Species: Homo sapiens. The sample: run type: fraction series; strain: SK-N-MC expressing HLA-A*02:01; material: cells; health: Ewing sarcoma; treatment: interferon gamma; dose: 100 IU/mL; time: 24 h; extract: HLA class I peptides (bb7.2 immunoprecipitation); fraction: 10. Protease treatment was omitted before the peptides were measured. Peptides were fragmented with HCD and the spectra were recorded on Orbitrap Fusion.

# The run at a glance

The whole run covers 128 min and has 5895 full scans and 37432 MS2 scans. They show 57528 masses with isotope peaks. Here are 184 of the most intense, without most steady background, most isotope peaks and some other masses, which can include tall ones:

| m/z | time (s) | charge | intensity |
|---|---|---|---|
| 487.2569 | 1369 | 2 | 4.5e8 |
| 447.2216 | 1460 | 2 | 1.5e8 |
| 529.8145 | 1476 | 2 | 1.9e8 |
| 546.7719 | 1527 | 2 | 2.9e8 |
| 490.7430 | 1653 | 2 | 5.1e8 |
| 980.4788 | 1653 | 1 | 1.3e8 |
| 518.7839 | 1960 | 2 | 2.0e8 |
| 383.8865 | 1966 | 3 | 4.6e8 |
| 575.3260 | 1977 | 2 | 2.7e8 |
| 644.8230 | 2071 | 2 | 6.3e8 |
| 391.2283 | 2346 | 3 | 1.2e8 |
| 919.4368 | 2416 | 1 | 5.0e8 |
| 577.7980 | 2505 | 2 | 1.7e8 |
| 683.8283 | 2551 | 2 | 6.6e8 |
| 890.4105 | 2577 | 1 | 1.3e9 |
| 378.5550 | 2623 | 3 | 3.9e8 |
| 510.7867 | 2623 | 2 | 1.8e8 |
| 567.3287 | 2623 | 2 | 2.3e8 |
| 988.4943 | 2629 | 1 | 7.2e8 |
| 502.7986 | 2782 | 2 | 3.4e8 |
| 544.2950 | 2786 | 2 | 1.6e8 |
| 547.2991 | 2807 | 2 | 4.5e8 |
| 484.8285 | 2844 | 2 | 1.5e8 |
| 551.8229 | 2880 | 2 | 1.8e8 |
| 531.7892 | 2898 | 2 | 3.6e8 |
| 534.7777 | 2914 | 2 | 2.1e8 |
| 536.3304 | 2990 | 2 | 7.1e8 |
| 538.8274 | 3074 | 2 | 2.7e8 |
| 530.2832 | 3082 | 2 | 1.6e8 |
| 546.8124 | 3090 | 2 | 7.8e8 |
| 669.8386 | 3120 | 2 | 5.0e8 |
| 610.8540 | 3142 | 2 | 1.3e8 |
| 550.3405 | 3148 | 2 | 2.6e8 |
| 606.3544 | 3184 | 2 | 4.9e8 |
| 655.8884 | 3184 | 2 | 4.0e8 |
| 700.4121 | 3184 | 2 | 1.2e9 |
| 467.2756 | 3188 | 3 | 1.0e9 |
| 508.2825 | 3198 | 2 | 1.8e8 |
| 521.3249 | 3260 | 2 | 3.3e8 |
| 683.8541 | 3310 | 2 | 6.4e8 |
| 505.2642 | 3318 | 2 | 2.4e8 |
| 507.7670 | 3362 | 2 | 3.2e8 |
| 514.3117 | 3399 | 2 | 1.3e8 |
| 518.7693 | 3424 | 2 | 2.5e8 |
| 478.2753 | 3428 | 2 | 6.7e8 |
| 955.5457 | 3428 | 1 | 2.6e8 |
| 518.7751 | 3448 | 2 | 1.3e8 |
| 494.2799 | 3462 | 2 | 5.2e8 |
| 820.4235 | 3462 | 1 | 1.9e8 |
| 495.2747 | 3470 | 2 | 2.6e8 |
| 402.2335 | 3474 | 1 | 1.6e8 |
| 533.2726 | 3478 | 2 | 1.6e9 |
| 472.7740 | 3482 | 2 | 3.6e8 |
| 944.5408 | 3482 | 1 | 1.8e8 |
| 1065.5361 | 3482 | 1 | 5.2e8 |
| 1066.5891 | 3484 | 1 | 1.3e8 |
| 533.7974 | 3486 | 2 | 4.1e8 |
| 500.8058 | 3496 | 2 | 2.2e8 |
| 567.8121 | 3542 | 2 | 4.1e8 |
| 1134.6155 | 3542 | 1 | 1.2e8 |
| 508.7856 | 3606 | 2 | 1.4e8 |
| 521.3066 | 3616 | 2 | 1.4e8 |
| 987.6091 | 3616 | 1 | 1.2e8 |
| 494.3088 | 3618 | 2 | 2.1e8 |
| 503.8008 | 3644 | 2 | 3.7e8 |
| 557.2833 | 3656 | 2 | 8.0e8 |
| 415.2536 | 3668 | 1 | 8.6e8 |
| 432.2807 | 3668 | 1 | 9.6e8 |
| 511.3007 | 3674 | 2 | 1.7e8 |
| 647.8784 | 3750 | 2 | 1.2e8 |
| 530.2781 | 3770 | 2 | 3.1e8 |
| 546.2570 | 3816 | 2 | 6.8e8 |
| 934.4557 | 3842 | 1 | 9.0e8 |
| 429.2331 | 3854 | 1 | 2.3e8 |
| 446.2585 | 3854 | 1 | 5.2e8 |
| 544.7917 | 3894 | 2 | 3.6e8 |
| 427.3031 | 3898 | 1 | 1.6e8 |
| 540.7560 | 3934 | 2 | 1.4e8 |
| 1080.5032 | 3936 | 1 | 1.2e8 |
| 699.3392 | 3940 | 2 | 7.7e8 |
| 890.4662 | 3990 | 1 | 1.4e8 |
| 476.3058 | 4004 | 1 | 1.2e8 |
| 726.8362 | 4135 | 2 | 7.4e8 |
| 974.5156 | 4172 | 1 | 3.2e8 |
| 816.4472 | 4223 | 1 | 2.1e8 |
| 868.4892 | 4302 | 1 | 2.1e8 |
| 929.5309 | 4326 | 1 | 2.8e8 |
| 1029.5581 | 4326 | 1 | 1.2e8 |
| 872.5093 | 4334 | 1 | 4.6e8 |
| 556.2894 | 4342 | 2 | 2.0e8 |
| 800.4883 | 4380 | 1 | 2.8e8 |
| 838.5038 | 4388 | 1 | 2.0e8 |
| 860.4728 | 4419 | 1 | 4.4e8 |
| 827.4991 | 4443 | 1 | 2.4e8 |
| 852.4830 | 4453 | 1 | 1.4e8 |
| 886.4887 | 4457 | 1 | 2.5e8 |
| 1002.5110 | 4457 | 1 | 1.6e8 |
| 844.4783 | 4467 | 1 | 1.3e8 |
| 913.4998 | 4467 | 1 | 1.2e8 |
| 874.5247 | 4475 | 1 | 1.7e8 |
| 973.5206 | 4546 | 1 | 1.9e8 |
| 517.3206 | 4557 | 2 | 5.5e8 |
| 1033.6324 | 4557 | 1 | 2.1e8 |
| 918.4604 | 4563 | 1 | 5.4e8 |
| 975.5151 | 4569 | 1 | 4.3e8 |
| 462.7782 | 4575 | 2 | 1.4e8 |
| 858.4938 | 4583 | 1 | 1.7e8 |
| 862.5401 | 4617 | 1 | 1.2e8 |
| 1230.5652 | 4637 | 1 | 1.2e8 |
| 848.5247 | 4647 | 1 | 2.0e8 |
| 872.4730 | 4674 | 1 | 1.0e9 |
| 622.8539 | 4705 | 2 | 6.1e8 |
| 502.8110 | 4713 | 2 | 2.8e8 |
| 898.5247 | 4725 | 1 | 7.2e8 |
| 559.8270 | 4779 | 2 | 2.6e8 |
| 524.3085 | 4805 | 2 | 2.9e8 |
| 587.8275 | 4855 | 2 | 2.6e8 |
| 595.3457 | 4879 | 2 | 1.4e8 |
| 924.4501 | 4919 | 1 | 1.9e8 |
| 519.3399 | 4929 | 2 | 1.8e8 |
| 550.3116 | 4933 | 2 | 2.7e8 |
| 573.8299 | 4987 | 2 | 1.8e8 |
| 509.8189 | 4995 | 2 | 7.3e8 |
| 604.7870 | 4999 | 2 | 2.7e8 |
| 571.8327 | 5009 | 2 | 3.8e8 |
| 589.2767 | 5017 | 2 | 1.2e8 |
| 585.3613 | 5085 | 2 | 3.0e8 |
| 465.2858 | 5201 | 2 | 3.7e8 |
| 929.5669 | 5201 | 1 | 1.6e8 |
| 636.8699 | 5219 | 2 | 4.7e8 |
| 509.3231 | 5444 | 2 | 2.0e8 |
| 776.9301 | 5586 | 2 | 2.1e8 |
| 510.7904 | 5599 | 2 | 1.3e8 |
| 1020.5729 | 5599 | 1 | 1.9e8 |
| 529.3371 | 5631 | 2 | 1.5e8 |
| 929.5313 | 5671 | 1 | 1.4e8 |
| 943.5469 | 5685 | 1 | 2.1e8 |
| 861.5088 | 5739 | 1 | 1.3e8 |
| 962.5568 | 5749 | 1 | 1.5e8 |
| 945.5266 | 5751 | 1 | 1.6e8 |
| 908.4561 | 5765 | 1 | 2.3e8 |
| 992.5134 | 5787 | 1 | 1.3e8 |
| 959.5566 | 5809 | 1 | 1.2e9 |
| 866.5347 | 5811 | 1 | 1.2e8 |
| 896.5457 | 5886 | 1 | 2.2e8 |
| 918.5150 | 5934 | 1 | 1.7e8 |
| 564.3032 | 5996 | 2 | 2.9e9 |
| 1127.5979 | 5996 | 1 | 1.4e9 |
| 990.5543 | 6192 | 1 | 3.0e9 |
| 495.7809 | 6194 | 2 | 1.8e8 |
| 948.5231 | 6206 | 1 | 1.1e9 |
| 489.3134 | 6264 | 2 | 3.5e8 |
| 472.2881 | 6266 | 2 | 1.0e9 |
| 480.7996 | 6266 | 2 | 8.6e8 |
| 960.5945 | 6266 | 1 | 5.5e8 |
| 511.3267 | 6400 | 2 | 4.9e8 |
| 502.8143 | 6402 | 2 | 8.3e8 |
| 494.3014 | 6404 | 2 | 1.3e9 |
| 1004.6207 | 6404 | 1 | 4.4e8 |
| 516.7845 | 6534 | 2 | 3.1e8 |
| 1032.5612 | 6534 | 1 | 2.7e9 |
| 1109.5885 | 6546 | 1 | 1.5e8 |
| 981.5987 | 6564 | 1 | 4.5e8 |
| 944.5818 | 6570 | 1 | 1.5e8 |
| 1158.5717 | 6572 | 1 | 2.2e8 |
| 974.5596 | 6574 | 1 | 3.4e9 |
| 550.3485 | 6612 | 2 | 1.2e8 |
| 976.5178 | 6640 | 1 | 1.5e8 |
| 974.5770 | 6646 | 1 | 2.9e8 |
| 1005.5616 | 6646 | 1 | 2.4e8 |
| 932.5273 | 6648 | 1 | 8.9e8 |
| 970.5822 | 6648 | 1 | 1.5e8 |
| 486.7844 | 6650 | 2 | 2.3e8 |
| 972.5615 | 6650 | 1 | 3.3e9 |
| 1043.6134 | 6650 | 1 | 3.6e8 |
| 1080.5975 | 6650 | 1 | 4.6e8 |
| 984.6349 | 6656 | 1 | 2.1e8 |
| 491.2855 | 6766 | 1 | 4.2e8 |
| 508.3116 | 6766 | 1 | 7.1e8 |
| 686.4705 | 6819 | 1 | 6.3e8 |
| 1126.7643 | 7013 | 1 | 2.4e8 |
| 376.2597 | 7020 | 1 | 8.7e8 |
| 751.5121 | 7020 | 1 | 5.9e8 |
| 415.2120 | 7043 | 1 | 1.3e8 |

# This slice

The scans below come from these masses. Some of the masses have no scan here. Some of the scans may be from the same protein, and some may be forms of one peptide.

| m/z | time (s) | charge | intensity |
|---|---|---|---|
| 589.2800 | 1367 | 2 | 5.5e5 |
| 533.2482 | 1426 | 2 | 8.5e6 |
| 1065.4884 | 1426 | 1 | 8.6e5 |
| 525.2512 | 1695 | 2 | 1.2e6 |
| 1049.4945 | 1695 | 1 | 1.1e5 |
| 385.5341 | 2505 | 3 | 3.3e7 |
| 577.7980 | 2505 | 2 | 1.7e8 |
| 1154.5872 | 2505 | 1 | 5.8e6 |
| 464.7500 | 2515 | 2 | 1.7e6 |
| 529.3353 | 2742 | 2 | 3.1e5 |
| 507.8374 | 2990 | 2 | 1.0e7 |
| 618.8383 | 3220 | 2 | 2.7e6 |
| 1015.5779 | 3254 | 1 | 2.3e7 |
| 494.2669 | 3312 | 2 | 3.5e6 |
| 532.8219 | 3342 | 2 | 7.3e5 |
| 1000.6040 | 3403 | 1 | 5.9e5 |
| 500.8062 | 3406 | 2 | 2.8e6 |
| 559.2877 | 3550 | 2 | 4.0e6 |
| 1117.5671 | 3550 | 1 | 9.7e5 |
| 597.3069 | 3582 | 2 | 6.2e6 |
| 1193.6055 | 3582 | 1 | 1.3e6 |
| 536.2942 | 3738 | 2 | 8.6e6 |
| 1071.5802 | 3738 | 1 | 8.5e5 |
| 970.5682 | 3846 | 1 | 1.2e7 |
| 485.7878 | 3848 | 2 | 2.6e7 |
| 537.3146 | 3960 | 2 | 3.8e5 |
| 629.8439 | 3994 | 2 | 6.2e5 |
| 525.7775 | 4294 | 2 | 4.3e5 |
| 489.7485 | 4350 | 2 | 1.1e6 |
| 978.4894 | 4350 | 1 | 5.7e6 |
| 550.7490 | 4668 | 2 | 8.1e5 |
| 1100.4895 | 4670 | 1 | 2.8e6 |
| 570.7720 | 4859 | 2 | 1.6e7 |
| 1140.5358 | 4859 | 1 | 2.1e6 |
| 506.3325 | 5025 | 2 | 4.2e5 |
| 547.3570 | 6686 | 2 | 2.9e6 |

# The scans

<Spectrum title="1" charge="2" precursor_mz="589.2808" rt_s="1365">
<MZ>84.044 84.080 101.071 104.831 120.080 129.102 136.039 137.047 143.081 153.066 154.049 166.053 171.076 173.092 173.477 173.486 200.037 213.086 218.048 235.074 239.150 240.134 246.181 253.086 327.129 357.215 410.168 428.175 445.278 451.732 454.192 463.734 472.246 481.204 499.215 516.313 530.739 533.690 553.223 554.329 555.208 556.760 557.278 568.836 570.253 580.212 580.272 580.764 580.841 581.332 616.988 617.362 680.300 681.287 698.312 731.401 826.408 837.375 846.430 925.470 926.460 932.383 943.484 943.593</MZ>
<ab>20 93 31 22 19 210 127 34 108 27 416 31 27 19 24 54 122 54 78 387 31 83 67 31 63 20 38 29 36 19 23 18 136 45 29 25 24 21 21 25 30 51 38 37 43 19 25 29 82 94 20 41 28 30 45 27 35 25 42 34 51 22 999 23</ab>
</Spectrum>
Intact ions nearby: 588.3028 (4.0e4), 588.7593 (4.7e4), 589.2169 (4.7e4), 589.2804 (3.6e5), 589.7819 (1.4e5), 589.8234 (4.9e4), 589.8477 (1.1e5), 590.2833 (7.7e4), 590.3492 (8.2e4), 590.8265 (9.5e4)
Peptide call: SM(+15.99)PDNTAAQKV (secure)
From: Myosin-9 (MYH9, P35579) (or a close relative)
Ions assigned:
y2 246.181
y4 445.278
y5 516.313
y6 617.362
y7 731.401
y8 846.430
y9 943.484
y9++ 472.246
b2 235.074
b9 932.383
b10++ 530.739
y3-NH3 357.215
y9-H2O 925.470
y9-NH3 926.460
y9-NH3++ 463.734
b2-CH4SO 171.076
precursor-CH4SO++ 557.278
precursor-H2O++ 580.272
precursor-NH3++ 580.764
AA internal 143.081
TA internal 173.092
PD internal 213.086
PDN internal 327.129
PDNT internal 428.175
PDNTA internal 499.215
PDNTAA internal 570.253
immonium Q-NH3 84.044
immonium K-NH3 84.080
immonium Q 101.071

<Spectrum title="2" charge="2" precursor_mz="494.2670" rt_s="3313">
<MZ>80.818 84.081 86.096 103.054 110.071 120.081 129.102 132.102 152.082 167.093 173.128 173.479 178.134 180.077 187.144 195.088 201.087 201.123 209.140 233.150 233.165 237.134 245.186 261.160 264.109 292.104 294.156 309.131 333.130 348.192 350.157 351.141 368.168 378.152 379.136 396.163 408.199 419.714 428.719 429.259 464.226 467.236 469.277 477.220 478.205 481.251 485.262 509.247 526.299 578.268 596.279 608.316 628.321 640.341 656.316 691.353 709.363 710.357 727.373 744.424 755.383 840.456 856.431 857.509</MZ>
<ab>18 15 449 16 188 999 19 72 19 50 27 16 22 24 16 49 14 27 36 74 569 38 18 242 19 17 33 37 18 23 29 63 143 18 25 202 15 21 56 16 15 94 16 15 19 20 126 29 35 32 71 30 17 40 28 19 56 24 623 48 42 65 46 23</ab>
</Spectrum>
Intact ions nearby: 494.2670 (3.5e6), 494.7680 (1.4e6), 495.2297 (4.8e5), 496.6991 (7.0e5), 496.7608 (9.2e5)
Peptide call: FLSNGHVTI (secure)
From: Myosin-9 (MYH9, P35579)
Ions assigned:
y1 132.102
y2 233.150
y4 469.277
y5 526.299
y6 640.341
y7 727.373
y8 840.456
b2 261.160
b3 348.192
b6 656.316
b7 755.383
b8 856.431
b8++ 428.719
y7-H2O 709.363
b8-H2O++ 419.714
a2 233.165
a6 628.321
precursor-H2O++ 485.262
GH-CO internal 167.093
LS-CO internal 173.128
GH internal 195.088
LS internal 201.123
HV-CO internal 209.140
HV internal 237.134
GHV internal 294.156
NGH internal 309.131
SNGH internal 396.163
NGHV internal 408.199
immonium L/I 86.096
immonium H 110.071
immonium F 120.081

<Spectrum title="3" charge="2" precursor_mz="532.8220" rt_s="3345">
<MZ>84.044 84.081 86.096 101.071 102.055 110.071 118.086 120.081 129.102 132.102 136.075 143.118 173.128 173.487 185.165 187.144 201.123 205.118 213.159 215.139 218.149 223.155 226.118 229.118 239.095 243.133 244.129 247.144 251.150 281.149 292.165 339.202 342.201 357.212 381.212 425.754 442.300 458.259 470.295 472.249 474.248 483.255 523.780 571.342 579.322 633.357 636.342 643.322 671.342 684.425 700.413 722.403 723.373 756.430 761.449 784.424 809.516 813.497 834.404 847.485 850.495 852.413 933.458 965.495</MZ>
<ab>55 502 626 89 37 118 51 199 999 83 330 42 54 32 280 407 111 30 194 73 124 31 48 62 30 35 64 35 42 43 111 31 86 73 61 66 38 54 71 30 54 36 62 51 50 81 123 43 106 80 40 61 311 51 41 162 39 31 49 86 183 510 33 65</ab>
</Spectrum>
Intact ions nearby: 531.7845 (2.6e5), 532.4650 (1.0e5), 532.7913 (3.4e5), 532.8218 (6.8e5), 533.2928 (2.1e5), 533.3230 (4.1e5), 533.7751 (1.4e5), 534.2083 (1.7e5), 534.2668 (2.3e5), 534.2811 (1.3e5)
Peptide call: TLKDLIYKA (secure)
From: PX domain-containing protein kinase-like protein (PXK, Q7Z7A4)
Ions assigned:
y2 218.149
y3 381.212
y6 722.403
y7 850.495
y7++ 425.754
b2 215.139
b4 458.259
b5 571.342
b6 684.425
b7 847.485
y2-NH3 201.123
a2 187.144
DLI internal 342.201
LKD internal 357.212
LKDL internal 470.295
immonium K-NH3 84.081
immonium L/I 86.096
immonium Y 136.075

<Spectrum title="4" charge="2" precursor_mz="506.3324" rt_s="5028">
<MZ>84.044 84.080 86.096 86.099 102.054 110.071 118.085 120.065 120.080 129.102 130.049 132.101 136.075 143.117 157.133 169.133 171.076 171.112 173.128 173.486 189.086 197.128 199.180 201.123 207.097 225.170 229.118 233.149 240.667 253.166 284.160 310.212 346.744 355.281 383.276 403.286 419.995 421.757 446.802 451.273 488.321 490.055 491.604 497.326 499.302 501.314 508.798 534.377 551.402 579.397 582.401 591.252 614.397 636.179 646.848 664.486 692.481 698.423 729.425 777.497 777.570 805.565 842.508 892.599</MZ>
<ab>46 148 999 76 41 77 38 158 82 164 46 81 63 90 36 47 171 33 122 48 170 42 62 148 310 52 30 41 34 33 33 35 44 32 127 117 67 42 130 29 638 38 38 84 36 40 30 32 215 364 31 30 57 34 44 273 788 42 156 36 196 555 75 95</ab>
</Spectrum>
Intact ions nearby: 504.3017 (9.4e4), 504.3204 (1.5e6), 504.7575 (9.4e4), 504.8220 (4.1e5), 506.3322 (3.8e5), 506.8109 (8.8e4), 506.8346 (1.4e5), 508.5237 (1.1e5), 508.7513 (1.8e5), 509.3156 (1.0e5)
Peptide call: RLLPVLLST (secure)
From: Importin-4 (IPO4, Q8TEX9)
Ions assigned:
y1 120.065
y2 207.097
b3 383.276
b4++ 240.667
b5 579.397
b6 692.481
b6++ 346.744
b7 805.565
b7++ 403.286
b8 892.599
b8++ 446.802
y1-H2O 102.054
y2-H2O 189.086
b2-NH3 253.166
a3 355.281
a5 551.402
a6 664.486
a7 777.570
precursor-H2O++ 497.326
PV-CO internal 169.133
LS-CO internal 173.128
PV internal 197.128
LS internal 201.123
LPV internal 310.212
immonium L/I 86.096

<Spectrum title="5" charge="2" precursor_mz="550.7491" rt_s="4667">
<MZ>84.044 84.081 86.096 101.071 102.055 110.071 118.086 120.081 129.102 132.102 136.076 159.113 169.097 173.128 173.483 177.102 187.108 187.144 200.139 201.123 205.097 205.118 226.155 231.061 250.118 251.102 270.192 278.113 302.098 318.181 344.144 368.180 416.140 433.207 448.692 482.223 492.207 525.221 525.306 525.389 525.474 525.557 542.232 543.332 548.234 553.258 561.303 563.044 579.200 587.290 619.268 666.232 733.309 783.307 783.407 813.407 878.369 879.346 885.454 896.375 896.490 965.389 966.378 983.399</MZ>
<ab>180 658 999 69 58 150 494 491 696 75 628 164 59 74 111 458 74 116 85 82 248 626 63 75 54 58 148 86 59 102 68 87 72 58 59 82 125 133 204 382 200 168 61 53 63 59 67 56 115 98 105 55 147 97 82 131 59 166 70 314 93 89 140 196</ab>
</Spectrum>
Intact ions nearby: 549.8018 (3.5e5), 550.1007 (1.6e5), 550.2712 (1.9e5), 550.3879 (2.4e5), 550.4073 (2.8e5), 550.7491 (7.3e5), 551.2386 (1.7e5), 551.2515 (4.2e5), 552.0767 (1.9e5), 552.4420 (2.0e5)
Peptide call: GFIDDANYSV (secure)
From: Antizyme inhibitor 1 (AZIN1, O14977)
Ions assigned:
y1 118.086
y2 205.118
y3 368.180
y4 482.223
y5 553.258
y7 783.307
b2 205.097
b3 318.181
b4 433.207
b5 548.234
b6 619.268
b7 733.309
b8 896.375
b9 983.399
y2-H2O 187.108
b8-H2O 878.369
b8-NH3 879.346
b9-H2O 965.389
b9-NH3 966.378
a2 177.102
precursor-NH3++ 542.232
DD internal 231.061
NY-CO internal 250.118
YS internal 251.102
NY internal 278.113
DDA internal 302.098
IDD internal 344.144
DDAN internal 416.140
immonium L/I 86.096
immonium F 120.081
immonium Y 136.076

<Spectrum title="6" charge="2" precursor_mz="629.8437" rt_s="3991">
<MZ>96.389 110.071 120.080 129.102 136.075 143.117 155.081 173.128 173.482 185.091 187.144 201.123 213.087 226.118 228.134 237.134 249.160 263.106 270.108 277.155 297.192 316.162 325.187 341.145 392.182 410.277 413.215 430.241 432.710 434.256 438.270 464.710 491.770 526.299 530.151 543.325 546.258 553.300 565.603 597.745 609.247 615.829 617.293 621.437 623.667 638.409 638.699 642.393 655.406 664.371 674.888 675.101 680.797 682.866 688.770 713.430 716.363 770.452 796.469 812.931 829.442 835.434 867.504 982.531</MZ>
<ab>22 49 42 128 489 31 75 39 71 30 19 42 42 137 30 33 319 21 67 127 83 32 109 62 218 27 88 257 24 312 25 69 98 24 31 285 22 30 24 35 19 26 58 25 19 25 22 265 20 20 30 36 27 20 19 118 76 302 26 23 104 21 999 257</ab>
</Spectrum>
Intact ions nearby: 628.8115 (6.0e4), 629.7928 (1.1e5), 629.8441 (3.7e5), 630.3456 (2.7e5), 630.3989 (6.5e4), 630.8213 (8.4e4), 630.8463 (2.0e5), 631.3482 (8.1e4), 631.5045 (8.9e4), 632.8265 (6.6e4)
Peptide call: YLDPGAVLPRSA (secure)
From: Trinucleotide repeat-containing gene 18 protein (TNRC18, O15417)
Ions assigned:
y4 430.241
y5 543.325
y6 642.393
y7 713.430
y8 770.452
y9 867.504
y9++ 434.256
y10 982.531
y10++ 491.770
b2 277.155
b3 392.182
b5 546.258
b6 617.293
b7 716.363
b8 829.442
y3-NH3 316.162
y4-NH3 413.215
y5-NH3 526.299
a2 249.160
PG internal 155.081
DP-CO internal 185.091
DP internal 213.087
PGA internal 226.118
GAV internal 228.134
DPG internal 270.108
PGAV internal 325.187
DPGA internal 341.145
PGAVL internal 438.270
immonium Y 136.075

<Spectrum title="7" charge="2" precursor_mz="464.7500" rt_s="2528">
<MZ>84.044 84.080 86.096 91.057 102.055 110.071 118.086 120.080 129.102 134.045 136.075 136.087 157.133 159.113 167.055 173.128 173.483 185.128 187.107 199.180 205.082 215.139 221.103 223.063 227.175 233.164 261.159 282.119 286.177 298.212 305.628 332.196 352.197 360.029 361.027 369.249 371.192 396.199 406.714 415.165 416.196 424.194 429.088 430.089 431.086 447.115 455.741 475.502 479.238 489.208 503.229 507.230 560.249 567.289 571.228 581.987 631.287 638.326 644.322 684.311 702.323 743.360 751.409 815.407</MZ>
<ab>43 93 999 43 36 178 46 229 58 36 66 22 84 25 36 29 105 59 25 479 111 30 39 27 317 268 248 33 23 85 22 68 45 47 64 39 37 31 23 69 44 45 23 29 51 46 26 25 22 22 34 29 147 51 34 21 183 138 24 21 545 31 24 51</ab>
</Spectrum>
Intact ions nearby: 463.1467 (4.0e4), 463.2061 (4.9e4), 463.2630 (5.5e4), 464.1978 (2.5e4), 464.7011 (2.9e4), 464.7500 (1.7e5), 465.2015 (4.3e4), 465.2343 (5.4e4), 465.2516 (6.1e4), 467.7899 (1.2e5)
Peptide call: LLAAGSHM(+15.99)L (secure)
From: Trinucleotide repeat-containing gene 18 protein (TNRC18, O15417)
Ions assigned:
y3 416.196
y4 503.229
y5 560.249
y6 631.287
y7 702.323
y8 815.407
b2 227.175
b3 298.212
b4 369.249
y2-CH4SO 215.139
y3-CH4SO 352.197
y6-CH4SO 567.289
y7-CH4SO 638.326
y7-H2O 684.311
y8-CH4SO 751.409
a2 199.180
precursor-H2O++ 455.741
LA-CO internal 157.133
LA internal 185.128
GSH internal 282.119
immonium L/I 86.096
immonium H 110.071

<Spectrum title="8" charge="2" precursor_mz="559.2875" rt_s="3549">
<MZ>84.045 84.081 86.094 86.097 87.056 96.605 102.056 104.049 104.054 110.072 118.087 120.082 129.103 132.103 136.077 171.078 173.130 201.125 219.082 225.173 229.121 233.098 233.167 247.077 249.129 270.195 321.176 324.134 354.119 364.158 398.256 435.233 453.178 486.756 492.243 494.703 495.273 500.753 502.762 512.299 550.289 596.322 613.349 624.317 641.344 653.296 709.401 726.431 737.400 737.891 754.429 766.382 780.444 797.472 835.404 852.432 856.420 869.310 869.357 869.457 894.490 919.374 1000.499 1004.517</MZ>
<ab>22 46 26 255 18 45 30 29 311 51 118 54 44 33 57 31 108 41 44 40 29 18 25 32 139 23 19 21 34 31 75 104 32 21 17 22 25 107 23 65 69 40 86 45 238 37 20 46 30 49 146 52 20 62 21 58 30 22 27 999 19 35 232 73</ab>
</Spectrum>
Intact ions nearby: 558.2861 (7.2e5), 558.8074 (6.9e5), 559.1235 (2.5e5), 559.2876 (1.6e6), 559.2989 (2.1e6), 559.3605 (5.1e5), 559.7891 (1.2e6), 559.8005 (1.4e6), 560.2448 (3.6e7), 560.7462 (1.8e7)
Peptide call: RLQNELDMV (secure)
From: DNA ligase 3 (LIG3, P49916)
Ions assigned:
y1 118.087
y2 249.129
y3 364.158
b2 270.195
b3 398.256
b4 512.299
b5 641.344
b5++ 321.176
b6 754.429
b7 869.457
b7++ 435.233
b8 1000.499
b8++ 500.753
b4-NH3 495.273
b5-NH3 624.317
b6-NH3 737.400
b7-NH3 852.432
b8-NH3++ 492.243
a5 613.349
a6 726.431
precursor-H2O++ 550.289
LD-CO internal 201.125
DM-CO internal 219.082
LD internal 229.121
DM internal 247.077
immonium E-H2O 84.045
immonium L/I 86.097
immonium N 87.056
immonium E 102.056
immonium M 104.054

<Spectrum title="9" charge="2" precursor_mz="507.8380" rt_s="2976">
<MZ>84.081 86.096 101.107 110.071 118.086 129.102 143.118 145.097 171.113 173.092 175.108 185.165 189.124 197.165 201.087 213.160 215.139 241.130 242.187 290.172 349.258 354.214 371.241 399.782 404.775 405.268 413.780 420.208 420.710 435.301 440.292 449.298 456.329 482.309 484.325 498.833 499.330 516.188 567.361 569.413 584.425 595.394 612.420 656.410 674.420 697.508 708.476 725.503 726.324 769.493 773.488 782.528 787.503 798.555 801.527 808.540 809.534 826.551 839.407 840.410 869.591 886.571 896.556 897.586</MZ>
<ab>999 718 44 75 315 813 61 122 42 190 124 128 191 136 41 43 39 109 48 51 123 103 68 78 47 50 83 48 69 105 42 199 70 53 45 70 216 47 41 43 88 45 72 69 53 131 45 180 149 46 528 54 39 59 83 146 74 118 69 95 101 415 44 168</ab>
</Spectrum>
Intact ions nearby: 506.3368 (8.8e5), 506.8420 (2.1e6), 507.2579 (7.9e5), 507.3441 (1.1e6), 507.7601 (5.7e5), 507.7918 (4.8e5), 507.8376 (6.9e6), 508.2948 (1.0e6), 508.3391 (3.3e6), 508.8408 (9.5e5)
Peptide call: KITRLITAV (secure)
From: Protein transport protein Sec31A (SEC31A, O94979)
Ions assigned:
y1 118.086
y2 189.124
y3 290.172
y7 773.488
y8 886.571
b2 242.187
b4 499.330
b5 612.420
b6 725.503
b7 826.551
b7++ 413.780
b8 897.586
b8++ 449.298
y2-H2O 171.113
b4-NH3 482.309
b5-NH3 595.394
b6-NH3 708.476
b7-H2O 808.540
b7-H2O++ 404.775
b7-NH3++ 405.268
b8-H2O++ 440.292
a1 101.107
a5 584.425
a6 697.508
a7 798.555
a8 869.591
precursor-H2O++ 498.833
TA-CO internal 145.097
TA internal 173.092
IT internal 215.139
ITR internal 371.241
ITRL internal 484.325
immonium K-NH3 84.081
immonium L/I 86.096

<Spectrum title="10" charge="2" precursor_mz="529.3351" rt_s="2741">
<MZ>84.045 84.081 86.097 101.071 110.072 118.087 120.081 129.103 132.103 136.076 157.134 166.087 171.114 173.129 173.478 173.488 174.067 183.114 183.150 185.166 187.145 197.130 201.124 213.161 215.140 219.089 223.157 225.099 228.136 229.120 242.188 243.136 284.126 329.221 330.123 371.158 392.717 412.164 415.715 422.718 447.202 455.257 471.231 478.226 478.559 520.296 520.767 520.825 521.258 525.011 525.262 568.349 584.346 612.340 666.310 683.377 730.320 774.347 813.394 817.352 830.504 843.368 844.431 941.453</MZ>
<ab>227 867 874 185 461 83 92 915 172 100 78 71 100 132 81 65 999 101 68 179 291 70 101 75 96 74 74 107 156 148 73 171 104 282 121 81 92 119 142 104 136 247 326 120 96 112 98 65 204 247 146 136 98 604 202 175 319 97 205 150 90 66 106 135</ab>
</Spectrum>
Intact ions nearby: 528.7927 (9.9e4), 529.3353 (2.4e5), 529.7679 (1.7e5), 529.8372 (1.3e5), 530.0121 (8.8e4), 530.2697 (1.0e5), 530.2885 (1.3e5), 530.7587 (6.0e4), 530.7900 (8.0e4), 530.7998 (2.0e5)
Peptide call: no reliable match

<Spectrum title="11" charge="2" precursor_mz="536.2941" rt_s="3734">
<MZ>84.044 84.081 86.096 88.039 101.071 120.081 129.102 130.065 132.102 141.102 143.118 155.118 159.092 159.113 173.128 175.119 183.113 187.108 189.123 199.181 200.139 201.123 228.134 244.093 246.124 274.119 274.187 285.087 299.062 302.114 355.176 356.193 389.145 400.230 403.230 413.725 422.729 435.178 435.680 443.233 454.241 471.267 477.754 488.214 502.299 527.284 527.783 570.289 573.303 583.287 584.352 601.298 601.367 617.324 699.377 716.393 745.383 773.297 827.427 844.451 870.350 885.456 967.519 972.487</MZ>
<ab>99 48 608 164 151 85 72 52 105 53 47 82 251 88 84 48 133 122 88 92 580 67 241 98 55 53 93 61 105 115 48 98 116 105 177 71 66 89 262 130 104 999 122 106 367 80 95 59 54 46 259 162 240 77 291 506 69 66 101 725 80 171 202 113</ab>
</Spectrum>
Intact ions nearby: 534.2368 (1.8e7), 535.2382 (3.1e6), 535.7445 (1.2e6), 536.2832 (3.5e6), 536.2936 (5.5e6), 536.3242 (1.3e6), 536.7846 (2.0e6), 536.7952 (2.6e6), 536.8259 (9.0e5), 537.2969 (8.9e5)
Peptide call: NLQDVVERV (secure)
From: DNA ligase 3 (LIG3, P49916)
Ions assigned:
y2 274.187
y3 403.230
y4 502.299
y5 601.367
y6 716.393
y7 844.451
y7++ 422.729
b2 228.134
b3 356.193
b5 570.289
b8++ 477.754
y7-NH3 827.427
y7-H2O++ 413.725
a2 200.139
precursor-H2O++ 527.284
precursor-NH3++ 527.783
QD internal 244.093
immonium E-H2O 84.044
immonium L/I 86.096
immonium D 88.039
immonium Q 101.071

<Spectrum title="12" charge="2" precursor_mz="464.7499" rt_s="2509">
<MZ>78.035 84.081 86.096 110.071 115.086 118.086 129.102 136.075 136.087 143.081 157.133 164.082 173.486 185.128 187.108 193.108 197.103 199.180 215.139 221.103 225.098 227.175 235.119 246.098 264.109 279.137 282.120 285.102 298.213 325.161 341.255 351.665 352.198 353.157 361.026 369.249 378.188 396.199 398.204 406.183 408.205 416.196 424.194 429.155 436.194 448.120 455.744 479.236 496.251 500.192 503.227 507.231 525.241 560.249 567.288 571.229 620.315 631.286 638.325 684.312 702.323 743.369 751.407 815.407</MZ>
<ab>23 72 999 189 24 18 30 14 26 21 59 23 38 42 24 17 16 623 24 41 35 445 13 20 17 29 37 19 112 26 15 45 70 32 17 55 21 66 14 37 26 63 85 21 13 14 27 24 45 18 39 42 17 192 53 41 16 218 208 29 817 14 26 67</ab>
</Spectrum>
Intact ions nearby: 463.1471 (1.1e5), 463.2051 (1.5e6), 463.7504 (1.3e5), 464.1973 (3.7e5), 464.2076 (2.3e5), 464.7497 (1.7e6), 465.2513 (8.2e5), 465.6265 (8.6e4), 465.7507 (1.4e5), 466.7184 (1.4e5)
Same precursor as scan 7 and at about the same time. The peaks in common include that scan's b3, b4, y3, y4, y5, y6, y7 and y8.
Peptide call: LLAAGSHM(+15.99)L (secure)
From: Trinucleotide repeat-containing gene 18 protein (TNRC18, O15417)
Ions assigned:
y2 279.137
y3 416.196
y4 503.227
y5 560.249
y6 631.286
y7 702.323
y7++ 351.665
y8 815.407
y8++ 408.205
b2 227.175
b3 298.213
b4 369.249
y2-CH4SO 215.139
y3-CH4SO 352.198
y5-CH4SO 496.251
y6-CH4SO 567.288
y7-CH4SO 638.325
y7-H2O 684.312
y8-CH4SO 751.407
a2 199.180
a4 341.255
precursor-H2O++ 455.744
AA-CO internal 115.086
AA internal 143.081
LA-CO internal 157.133
LA internal 185.128
SH-CO internal 197.103
SH internal 225.098
GSH-H2O internal 264.109
GSH internal 282.120
HM(+15.99) internal 285.102
AGSH internal 353.157
GSHM(+15.99) internal 429.155
immonium L/I 86.096
immonium H 110.071

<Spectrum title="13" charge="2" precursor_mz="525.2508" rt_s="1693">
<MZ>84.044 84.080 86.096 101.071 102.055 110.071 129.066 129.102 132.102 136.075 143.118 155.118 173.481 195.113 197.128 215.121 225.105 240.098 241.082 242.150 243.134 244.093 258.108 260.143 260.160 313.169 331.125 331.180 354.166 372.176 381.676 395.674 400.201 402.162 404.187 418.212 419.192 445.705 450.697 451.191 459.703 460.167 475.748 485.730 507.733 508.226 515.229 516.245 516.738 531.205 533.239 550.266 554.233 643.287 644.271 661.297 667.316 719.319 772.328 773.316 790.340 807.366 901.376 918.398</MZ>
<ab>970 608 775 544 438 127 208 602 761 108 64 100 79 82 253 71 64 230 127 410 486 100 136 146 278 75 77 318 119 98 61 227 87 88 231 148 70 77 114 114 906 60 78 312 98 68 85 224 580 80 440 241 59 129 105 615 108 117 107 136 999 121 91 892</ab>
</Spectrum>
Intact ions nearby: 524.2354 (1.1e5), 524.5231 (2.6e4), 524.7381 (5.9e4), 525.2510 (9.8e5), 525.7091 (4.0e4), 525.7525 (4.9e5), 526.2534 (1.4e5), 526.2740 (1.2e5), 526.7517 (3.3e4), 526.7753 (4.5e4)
Peptide call: KMASDQEQL (secure)
From: Trinucleotide repeat-containing gene 18 protein (TNRC18, O15417)
Ions assigned:
y1 132.102
y2 260.160
y6 719.319
b2 260.143
b3 331.180
b4 418.212
b5 533.239
b6 661.297
b7 790.340
b7++ 395.674
b8 918.398
b8++ 459.703
y2-H2O 242.150
y2-NH3 243.134
y3-NH3 372.176
b3-H2O 313.169
b4-H2O 400.201
b5-H2O 515.229
b6-H2O 643.287
b6-NH3 644.271
b7-H2O 772.328
b7-NH3 773.316
b8-NH3 901.376
b8-H2O++ 450.697
b8-NH3++ 451.191
precursor-H2O++ 516.245
precursor-NH3++ 516.738
QE-H2O internal 240.098
DQ internal 244.093
QE internal 258.108
SDQ internal 331.125
ASDQ internal 402.162
SDQE internal 460.167
immonium E-H2O 84.044
immonium K-NH3 84.080
immonium L/I 86.096
immonium Q 101.071
immonium E 102.055

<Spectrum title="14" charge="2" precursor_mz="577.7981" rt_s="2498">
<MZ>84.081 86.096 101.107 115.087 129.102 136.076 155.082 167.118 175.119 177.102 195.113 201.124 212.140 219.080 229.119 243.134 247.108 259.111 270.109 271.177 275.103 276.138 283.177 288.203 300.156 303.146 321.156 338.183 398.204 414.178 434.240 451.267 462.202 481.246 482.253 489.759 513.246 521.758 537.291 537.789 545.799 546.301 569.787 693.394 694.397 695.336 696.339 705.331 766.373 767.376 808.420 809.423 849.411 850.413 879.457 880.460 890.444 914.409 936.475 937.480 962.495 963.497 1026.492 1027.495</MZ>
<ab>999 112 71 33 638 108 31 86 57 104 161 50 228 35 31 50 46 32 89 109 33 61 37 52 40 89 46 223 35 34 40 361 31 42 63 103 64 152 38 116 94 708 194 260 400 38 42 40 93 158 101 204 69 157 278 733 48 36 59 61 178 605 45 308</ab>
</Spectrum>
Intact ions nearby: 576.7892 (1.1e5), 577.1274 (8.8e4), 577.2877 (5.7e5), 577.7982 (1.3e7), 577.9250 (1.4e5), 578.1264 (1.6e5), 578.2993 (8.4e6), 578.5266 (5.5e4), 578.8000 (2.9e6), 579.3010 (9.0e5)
Peptide call: KM(+15.99)ADIEYRL (secure)
From: Replication factor C subunit 5 (RFC5, P40937)
Ions assigned:
y2 288.203
y3 451.267
y5 693.394
y6 808.420
y7 879.457
y8 1026.492
b2 276.138
b4 462.202
y2-NH3 271.177
y3-NH3 434.240
y8-CH4SO 962.495
b2-CH4SO 212.140
b2-NH3 259.111
b3-CH4SO 283.177
b4-CH4SO 398.204
a1 101.107
precursor-CH4SO++ 545.799
immonium K-NH3 84.081
immonium L/I 86.096
immonium Y 136.076

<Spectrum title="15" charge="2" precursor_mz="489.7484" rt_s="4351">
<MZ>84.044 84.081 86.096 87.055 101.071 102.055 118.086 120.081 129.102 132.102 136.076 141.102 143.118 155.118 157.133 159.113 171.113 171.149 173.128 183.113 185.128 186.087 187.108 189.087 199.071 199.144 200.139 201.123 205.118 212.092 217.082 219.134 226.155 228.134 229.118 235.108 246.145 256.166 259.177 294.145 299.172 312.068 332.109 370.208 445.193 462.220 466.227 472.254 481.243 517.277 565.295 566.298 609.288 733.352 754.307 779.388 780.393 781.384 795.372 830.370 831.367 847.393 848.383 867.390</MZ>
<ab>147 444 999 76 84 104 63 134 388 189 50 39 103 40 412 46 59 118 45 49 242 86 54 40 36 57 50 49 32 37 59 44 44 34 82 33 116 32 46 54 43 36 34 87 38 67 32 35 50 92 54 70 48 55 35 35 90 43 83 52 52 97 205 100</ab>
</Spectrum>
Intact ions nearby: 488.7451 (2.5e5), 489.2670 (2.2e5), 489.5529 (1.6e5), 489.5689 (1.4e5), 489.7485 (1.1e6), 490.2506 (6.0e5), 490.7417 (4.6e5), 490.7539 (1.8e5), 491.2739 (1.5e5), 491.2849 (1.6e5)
Peptide call: ALGQFSENL (secure)
From: Importin-4 (IPO4, Q8TEX9)
Ions assigned:
y1 132.102
y2 246.145
y4 462.220
y5 609.288
b2 185.128
b4 370.208
b5 517.277
b7 733.352
b8 847.393
y2-H2O 228.134
y2-NH3 229.118
y4-NH3 445.193
b8-NH3 830.370
a2 157.133
LG-CO internal 143.118
LG internal 171.113
GQ internal 186.087
SE-CO internal 189.087
SE-H2O internal 199.071
SE internal 217.082
FS internal 235.108
LGQ internal 299.172
immonium E-H2O 84.044
immonium L/I 86.096
immonium N 87.055
immonium Q 101.071
immonium E 102.055
immonium F 120.081
b8-NH3 M+1 831.367

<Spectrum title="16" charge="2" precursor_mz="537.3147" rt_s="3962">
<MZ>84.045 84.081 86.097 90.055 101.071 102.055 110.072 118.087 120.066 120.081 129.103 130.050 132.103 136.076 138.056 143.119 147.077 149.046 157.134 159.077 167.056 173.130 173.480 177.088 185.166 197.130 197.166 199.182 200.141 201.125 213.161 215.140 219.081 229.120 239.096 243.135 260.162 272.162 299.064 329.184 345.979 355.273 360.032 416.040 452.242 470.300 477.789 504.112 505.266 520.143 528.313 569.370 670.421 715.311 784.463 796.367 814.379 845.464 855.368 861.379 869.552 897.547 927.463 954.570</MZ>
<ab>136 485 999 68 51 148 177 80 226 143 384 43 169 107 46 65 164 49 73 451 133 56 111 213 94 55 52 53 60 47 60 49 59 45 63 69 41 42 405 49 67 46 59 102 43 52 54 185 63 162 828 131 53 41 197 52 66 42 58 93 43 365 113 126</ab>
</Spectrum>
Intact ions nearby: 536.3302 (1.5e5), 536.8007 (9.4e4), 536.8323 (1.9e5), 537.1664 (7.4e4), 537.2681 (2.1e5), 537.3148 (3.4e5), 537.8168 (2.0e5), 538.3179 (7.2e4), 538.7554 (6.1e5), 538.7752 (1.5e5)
Peptide call: KLLDVTGGLGT (secure)
From: Ribosomal biogenesis protein LAS1L (LAS1L, Q9Y4W2)
Ions assigned:
y1 120.066
y2 177.088
y6 505.266
b3 355.273
b4 470.300
b5 569.370
b6 670.421
b8 784.463
b9 897.547
b10 954.570
b10++ 477.789
y1-H2O 102.055
y2-H2O 159.077
y3-H2O 272.162
y4-H2O 329.184
a9 869.552
precursor-H2O++ 528.313
VT-CO internal 173.130
VT internal 201.125
LD internal 229.120
immonium K-NH3 84.081
immonium L/I 86.097

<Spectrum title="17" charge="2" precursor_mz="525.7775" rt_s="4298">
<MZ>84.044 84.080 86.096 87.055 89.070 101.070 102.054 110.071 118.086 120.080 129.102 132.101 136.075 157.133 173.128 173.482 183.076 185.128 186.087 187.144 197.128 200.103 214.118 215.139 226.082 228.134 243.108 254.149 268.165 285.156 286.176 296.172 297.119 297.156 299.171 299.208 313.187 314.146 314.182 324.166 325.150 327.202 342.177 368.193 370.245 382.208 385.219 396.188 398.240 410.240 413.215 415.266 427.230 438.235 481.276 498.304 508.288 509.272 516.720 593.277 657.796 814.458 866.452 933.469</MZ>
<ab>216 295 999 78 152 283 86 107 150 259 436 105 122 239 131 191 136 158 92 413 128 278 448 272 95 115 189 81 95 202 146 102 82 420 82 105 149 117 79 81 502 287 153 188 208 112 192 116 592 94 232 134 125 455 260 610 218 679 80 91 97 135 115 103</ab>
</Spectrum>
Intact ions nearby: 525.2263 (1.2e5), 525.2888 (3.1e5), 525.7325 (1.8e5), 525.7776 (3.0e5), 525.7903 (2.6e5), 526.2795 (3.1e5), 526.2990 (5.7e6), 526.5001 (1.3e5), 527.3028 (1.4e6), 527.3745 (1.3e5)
Peptide call: TLAYLENQV (probable)
From: Protein HIRA (HIRA, P54198)
Ions assigned:
y1 118.086
b2 215.139
b3 286.176
b8 933.469
y2-H2O 228.134
y3-H2O 342.177
b2-H2O 197.128
b3-H2O 268.165
a2 187.144
immonium E-H2O 84.044
immonium L/I 86.096
immonium N 87.055
immonium Q 101.070
immonium E 102.054
immonium Y 136.075

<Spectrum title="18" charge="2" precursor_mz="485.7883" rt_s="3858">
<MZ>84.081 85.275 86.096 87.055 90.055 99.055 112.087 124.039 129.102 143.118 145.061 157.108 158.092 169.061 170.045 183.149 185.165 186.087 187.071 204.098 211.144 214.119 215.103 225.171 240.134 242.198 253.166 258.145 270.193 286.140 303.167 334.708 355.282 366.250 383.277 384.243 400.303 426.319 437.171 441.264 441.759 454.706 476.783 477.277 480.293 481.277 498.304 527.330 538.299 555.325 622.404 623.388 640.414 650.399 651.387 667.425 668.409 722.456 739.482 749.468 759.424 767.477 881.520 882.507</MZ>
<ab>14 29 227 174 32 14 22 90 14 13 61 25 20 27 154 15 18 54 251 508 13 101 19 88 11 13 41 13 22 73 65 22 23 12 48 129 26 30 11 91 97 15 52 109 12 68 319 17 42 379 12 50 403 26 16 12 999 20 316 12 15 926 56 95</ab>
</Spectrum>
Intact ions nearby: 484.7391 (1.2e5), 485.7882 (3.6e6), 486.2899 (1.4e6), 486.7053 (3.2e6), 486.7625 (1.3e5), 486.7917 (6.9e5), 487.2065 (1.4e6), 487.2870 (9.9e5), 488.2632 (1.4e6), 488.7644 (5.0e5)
Peptide call: RLIDGLVNA (secure)
From: Transmembrane protein 94 (TMEM94, Q12767)
Ions assigned:
y1 90.055
y2 204.098
y3 303.167
b2 270.193
b3 383.277
b4 498.304
b5 555.325
b6 668.409
b6++ 334.708
b7 767.477
b7++ 384.243
b8 881.520
b8++ 441.264
y2-H2O 186.087
y2-NH3 187.071
y3-NH3 286.140
b2-NH3 253.166
b3-NH3 366.250
b4-H2O 480.293
b4-NH3 481.277
b5-NH3 538.299
b6-H2O 650.399
b6-NH3 651.387
b7-H2O 749.468
a2 242.198
a3 355.282
a5 527.330
a6 640.414
a7 739.482
precursor-H2O++ 476.783
precursor-NH3++ 477.277
VN internal 214.119
immonium L/I 86.096
immonium N 87.055
immonium R-NH3 112.087

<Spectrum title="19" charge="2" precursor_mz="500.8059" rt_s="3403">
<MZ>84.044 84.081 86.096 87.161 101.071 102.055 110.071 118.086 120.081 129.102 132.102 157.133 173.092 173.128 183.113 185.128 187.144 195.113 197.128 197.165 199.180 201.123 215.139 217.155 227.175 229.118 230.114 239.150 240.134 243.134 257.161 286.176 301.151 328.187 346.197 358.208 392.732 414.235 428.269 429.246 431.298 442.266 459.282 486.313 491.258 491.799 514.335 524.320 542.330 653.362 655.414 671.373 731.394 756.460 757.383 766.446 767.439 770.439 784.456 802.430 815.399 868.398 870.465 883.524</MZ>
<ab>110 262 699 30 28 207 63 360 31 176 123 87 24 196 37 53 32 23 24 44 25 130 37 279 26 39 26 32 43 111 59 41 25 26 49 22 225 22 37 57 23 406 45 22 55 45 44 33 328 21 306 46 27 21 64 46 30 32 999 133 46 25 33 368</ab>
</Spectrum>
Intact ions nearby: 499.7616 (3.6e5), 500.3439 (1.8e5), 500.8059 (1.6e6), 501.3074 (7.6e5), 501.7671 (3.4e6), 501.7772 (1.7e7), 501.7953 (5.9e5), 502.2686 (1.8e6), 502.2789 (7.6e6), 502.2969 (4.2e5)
Peptide call: KQTAIIEVV (secure)
From: FIGNL1-interacting regulator of recombination and mitosis (FIRRM, Q9NSG2)
Ions assigned:
y1 118.086
y2 217.155
y3 346.197
y4 459.282
b2 257.161
b3 358.208
b4 429.246
b5 542.330
b6 655.414
b7 784.456
b7++ 392.732
b8 883.524
b8++ 442.266
y3-H2O 328.187
b2-H2O 239.150
b2-NH3 240.134
b5-H2O 524.320
b7-H2O 766.446
a5 514.335
a7 756.460
precursor-H2O++ 491.799
AI-CO internal 157.133
TA internal 173.092
AI internal 185.128
II-CO internal 199.180
EV-CO internal 201.123
IE-CO internal 215.139
II internal 227.175
EV internal 229.118
QT internal 230.114
IE internal 243.134
TAI internal 286.176
QTA internal 301.151
QTAI internal 414.235
immonium E-H2O 84.044
immonium K-NH3 84.081
immonium L/I 86.096
immonium Q 101.071
immonium E 102.055

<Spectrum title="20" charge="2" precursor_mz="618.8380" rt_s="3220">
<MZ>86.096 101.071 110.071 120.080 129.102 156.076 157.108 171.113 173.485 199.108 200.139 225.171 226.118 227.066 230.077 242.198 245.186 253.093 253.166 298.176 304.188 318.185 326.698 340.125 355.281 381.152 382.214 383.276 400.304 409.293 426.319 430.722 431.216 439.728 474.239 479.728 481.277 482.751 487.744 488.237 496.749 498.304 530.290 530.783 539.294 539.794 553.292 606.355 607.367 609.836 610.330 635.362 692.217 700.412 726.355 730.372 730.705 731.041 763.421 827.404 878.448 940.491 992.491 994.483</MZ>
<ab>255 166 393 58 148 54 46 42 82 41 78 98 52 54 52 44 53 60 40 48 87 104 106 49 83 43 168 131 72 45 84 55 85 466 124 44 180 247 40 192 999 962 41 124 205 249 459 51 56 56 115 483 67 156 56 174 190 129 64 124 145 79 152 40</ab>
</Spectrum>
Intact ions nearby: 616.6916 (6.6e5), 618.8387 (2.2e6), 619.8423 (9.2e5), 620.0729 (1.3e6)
Peptide call: RLLDHQDNIL (secure)
From: WD repeat-containing protein 41 (WDR41, Q9HAD4)
Ions assigned:
y2 245.186
b3 383.276
b4 498.304
b5 635.362
b5++ 318.185
b6 763.421
b6++ 382.214
b7 878.448
b7++ 439.728
b8 992.491
b8++ 496.749
b9++ 553.292
b2-NH3 253.166
b4-NH3 481.277
b7-H2O++ 430.722
b7-NH3++ 431.216
b8-H2O++ 487.744
b8-NH3++ 488.237
a2 242.198
a3 355.281
a5 607.367
precursor-H2O++ 609.836
precursor-NH3++ 610.330
DN internal 230.077
DH internal 253.093
DHQ internal 381.152
immonium L/I 86.096
immonium Q 101.071
immonium H 110.071

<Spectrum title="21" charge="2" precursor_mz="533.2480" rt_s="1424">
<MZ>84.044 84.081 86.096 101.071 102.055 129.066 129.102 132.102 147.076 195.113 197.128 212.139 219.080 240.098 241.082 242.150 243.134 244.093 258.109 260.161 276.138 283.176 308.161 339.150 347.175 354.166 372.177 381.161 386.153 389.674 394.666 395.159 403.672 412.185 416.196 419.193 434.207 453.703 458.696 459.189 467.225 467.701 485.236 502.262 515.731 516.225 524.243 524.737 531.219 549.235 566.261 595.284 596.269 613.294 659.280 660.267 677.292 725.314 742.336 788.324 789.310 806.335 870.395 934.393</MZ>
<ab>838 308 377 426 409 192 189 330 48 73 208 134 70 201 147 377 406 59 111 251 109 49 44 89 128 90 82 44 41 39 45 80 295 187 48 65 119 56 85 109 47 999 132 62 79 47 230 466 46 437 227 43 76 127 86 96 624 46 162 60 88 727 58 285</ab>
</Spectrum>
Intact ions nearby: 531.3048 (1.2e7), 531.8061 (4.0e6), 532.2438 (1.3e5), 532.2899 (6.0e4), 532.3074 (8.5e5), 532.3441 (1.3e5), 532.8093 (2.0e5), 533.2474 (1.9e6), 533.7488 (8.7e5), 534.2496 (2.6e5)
Compared with scan 13, this peptide measures about 15.99 Da heavier. The peaks in common include scan 13's y1 and y2. Moved by the same mass: scan 13's b2 to 276.138, b3 to 347.175, b4 to 434.207, b5 to 549.235, b6 to 677.292.
Peptide call: KM(+15.99)ASDQEQL (secure)
From: Trinucleotide repeat-containing gene 18 protein (TNRC18, O15417)
Ions assigned:
y1 132.102
y2 260.161
b2 276.138
b3 347.175
b4 434.207
b5 549.235
b6 677.292
b6++ 339.150
b7 806.335
b7++ 403.672
b8 934.393
b8++ 467.701
y2-H2O 242.150
y2-NH3 243.134
y3-NH3 372.177
b2-CH4SO 212.139
b3-CH4SO 283.176
b4-H2O 416.196
b5-CH4SO 485.236
b5-H2O 531.219
b6-CH4SO 613.294
b6-H2O 659.280
b6-NH3 660.267
b7-CH4SO 742.336
b7-H2O 788.324
b7-NH3 789.310
b7-H2O++ 394.666
b7-NH3++ 395.159
b8-CH4SO 870.395
b8-H2O++ 458.696
b8-NH3++ 459.189
precursor-H2O++ 524.243
precursor-NH3++ 524.737
M(+15.99)A internal 219.080
QE-H2O internal 240.098
DQ internal 244.093
QE internal 258.109
immonium E-H2O 84.044
immonium K-NH3 84.081
immonium L/I 86.096
immonium Q 101.071
immonium E 102.055

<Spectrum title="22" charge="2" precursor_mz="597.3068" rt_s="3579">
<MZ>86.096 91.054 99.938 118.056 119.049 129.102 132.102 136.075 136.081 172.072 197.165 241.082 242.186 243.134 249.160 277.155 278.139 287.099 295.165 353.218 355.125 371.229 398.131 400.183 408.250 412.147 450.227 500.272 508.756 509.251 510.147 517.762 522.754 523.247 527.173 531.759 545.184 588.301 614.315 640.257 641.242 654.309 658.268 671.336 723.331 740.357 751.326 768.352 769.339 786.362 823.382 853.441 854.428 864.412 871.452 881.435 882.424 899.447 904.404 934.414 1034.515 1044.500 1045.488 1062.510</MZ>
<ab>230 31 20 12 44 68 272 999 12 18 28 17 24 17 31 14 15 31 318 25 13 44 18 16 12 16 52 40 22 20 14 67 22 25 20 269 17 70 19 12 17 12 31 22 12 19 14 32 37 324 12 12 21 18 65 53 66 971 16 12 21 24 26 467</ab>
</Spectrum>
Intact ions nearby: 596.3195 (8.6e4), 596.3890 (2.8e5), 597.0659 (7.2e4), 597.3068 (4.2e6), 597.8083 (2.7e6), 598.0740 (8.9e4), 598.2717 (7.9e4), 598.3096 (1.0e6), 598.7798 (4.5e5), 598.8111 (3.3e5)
Peptide call: KLEENGDLYL (secure)
From: WD repeat-containing protein 41 (WDR41, Q9HAD4)
Ions assigned:
y1 132.102
y2 295.165
y3 408.250
y7 823.382
b2 242.186
b3 371.229
b4 500.272
b5 614.315
b6 671.336
b7 786.362
b8 899.447
b8++ 450.227
b9 1062.510
b9++ 531.759
y2-H2O 277.155
y8-H2O 934.414
b3-H2O 353.218
b6-NH3 654.309
b7-H2O 768.352
b7-NH3 769.339
b8-H2O 881.435
b8-NH3 882.424
b9-H2O 1044.500
b9-NH3 1045.488
b9-H2O++ 522.754
b9-NH3++ 523.247
a8 871.452
a9 1034.515
precursor-H2O++ 588.301
NG internal 172.072
LE internal 243.134
NGD internal 287.099
NGDL internal 400.183
immonium L/I 86.096
immonium Y 136.075

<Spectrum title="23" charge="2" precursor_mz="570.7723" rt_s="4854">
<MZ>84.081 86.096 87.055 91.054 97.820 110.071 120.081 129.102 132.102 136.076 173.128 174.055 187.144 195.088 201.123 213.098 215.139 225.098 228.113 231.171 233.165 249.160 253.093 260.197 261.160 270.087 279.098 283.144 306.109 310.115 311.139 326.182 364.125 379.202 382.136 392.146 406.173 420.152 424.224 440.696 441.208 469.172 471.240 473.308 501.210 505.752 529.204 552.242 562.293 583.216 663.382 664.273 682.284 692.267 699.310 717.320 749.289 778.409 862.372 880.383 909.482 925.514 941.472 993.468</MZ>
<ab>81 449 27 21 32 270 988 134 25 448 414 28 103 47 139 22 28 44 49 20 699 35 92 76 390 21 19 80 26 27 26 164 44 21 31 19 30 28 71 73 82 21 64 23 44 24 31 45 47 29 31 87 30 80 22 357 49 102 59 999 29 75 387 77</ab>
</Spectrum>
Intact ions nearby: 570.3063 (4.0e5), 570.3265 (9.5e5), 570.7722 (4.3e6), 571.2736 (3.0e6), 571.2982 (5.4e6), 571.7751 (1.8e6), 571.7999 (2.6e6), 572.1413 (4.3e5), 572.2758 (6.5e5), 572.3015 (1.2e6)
Peptide call: FLYFEDHGL (secure)
From: WD repeat-containing protein 41 (WDR41, Q9HAD4)
Ions assigned:
y1 132.102
y3 326.182
y4 441.208
y6 717.320
y7 880.383
y7++ 440.696
y8 993.468
b2 261.160
b3 424.224
y5-H2O 552.242
y6-H2O 699.310
y7-H2O 862.372
a2 233.165
HG internal 195.088
DH-CO internal 225.098
DH internal 253.093
YF-CO internal 283.144
DHG internal 310.115
YF internal 311.139
EDH-H2O internal 364.125
EDH internal 382.136
FED internal 392.146
FEDH internal 529.204
immonium L/I 86.096
immonium H 110.071
immonium F 120.081
immonium Y 136.076

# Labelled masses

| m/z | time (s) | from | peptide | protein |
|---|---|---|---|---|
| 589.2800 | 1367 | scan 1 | SM(+15.99)PDNTAAQKV | MYH9 (or a close relative) |
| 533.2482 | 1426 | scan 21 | KM(+15.99)ASDQEQL | TNRC18 |
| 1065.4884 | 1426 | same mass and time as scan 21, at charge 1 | KM(+15.99)ASDQEQL | TNRC18 |
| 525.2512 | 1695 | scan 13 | KMASDQEQL | TNRC18 |
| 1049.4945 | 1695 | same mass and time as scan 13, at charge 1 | KMASDQEQL | TNRC18 |
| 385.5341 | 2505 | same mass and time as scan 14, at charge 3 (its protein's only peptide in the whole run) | KM(+15.99)ADIEYRL | RFC5 (rests on one peptide) |
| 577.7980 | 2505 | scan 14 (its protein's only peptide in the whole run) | KM(+15.99)ADIEYRL | RFC5 (rests on one peptide) |
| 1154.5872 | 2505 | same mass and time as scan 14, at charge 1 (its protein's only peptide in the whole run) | KM(+15.99)ADIEYRL | RFC5 (rests on one peptide) |
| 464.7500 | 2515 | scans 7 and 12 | LLAAGSHM(+15.99)L | TNRC18 |
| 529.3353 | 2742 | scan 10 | unlabelled | - |
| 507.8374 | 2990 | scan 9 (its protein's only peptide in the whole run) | KITRLITAV | SEC31A (rests on one peptide) |
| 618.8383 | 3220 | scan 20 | RLLDHQDNIL | WDR41 |
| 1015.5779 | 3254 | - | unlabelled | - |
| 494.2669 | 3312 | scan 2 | FLSNGHVTI | MYH9 |
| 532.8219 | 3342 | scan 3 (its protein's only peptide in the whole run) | TLKDLIYKA | PXK (rests on one peptide) |
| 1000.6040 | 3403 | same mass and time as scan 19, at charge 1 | KQTAIIEVV | FIRRM |
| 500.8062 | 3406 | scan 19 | KQTAIIEVV | FIRRM |
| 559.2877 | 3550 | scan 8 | RLQNELDMV | LIG3 |
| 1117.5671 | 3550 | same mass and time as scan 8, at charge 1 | RLQNELDMV | LIG3 |
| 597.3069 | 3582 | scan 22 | KLEENGDLYL | WDR41 |
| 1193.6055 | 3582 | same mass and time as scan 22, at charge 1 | KLEENGDLYL | WDR41 |
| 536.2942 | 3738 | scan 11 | NLQDVVERV | LIG3 |
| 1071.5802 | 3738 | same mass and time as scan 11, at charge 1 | NLQDVVERV | LIG3 |
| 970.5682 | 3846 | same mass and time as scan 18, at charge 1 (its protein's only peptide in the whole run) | RLIDGLVNA | TMEM94 (rests on one peptide) |
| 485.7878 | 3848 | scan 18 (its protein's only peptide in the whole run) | RLIDGLVNA | TMEM94 (rests on one peptide) |
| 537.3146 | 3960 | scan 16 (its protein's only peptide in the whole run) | KLLDVTGGLGT | LAS1L (rests on one peptide) |
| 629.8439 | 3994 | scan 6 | YLDPGAVLPRSA | TNRC18 |
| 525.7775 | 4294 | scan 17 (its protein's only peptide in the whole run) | TLAYLENQV | HIRA (rests on one peptide) |
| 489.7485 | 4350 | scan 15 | ALGQFSENL | IPO4 |
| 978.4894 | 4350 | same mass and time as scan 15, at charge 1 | ALGQFSENL | IPO4 |
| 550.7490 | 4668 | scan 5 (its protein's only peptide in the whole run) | GFIDDANYSV | AZIN1 (rests on one peptide) |
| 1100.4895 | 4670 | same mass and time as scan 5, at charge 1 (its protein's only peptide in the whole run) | GFIDDANYSV | AZIN1 (rests on one peptide) |
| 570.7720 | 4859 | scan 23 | FLYFEDHGL | WDR41 |
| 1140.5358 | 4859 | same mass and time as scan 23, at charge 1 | FLYFEDHGL | WDR41 |
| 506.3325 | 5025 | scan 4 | RLLPVLLST | IPO4 |
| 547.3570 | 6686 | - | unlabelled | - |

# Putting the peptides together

- Scans 1 and 2: 2 peptides of Myosin-9 (MYH9, P35579). These scans cover residues 302-310 and 364-374 of its 1960 residues. 1 of the peptides could also come from a close relative.
- Scans 4 and 15: 2 peptides of Importin-4 (IPO4, Q8TEX9). These scans cover residues 417-425 and 899-907 of its 1081 residues.
- Scans 6, 7, 12, 13 and 21: 3 peptides of Trinucleotide repeat-containing gene 18 protein (TNRC18, O15417). These scans cover residues 551-562, 1421-1429 and 1618-1626 of its 2968 residues.
- Scans 8 and 11: 2 peptides of DNA ligase 3 (LIG3, P49916). These scans cover residues 446-454 and 740-748 of its 1009 residues.
- Scans 20, 22 and 23: 3 peptides of WD repeat-containing protein 41 (WDR41, Q9HAD4). These scans cover residues 217-226, 411-419 and 448-457 of its 459 residues.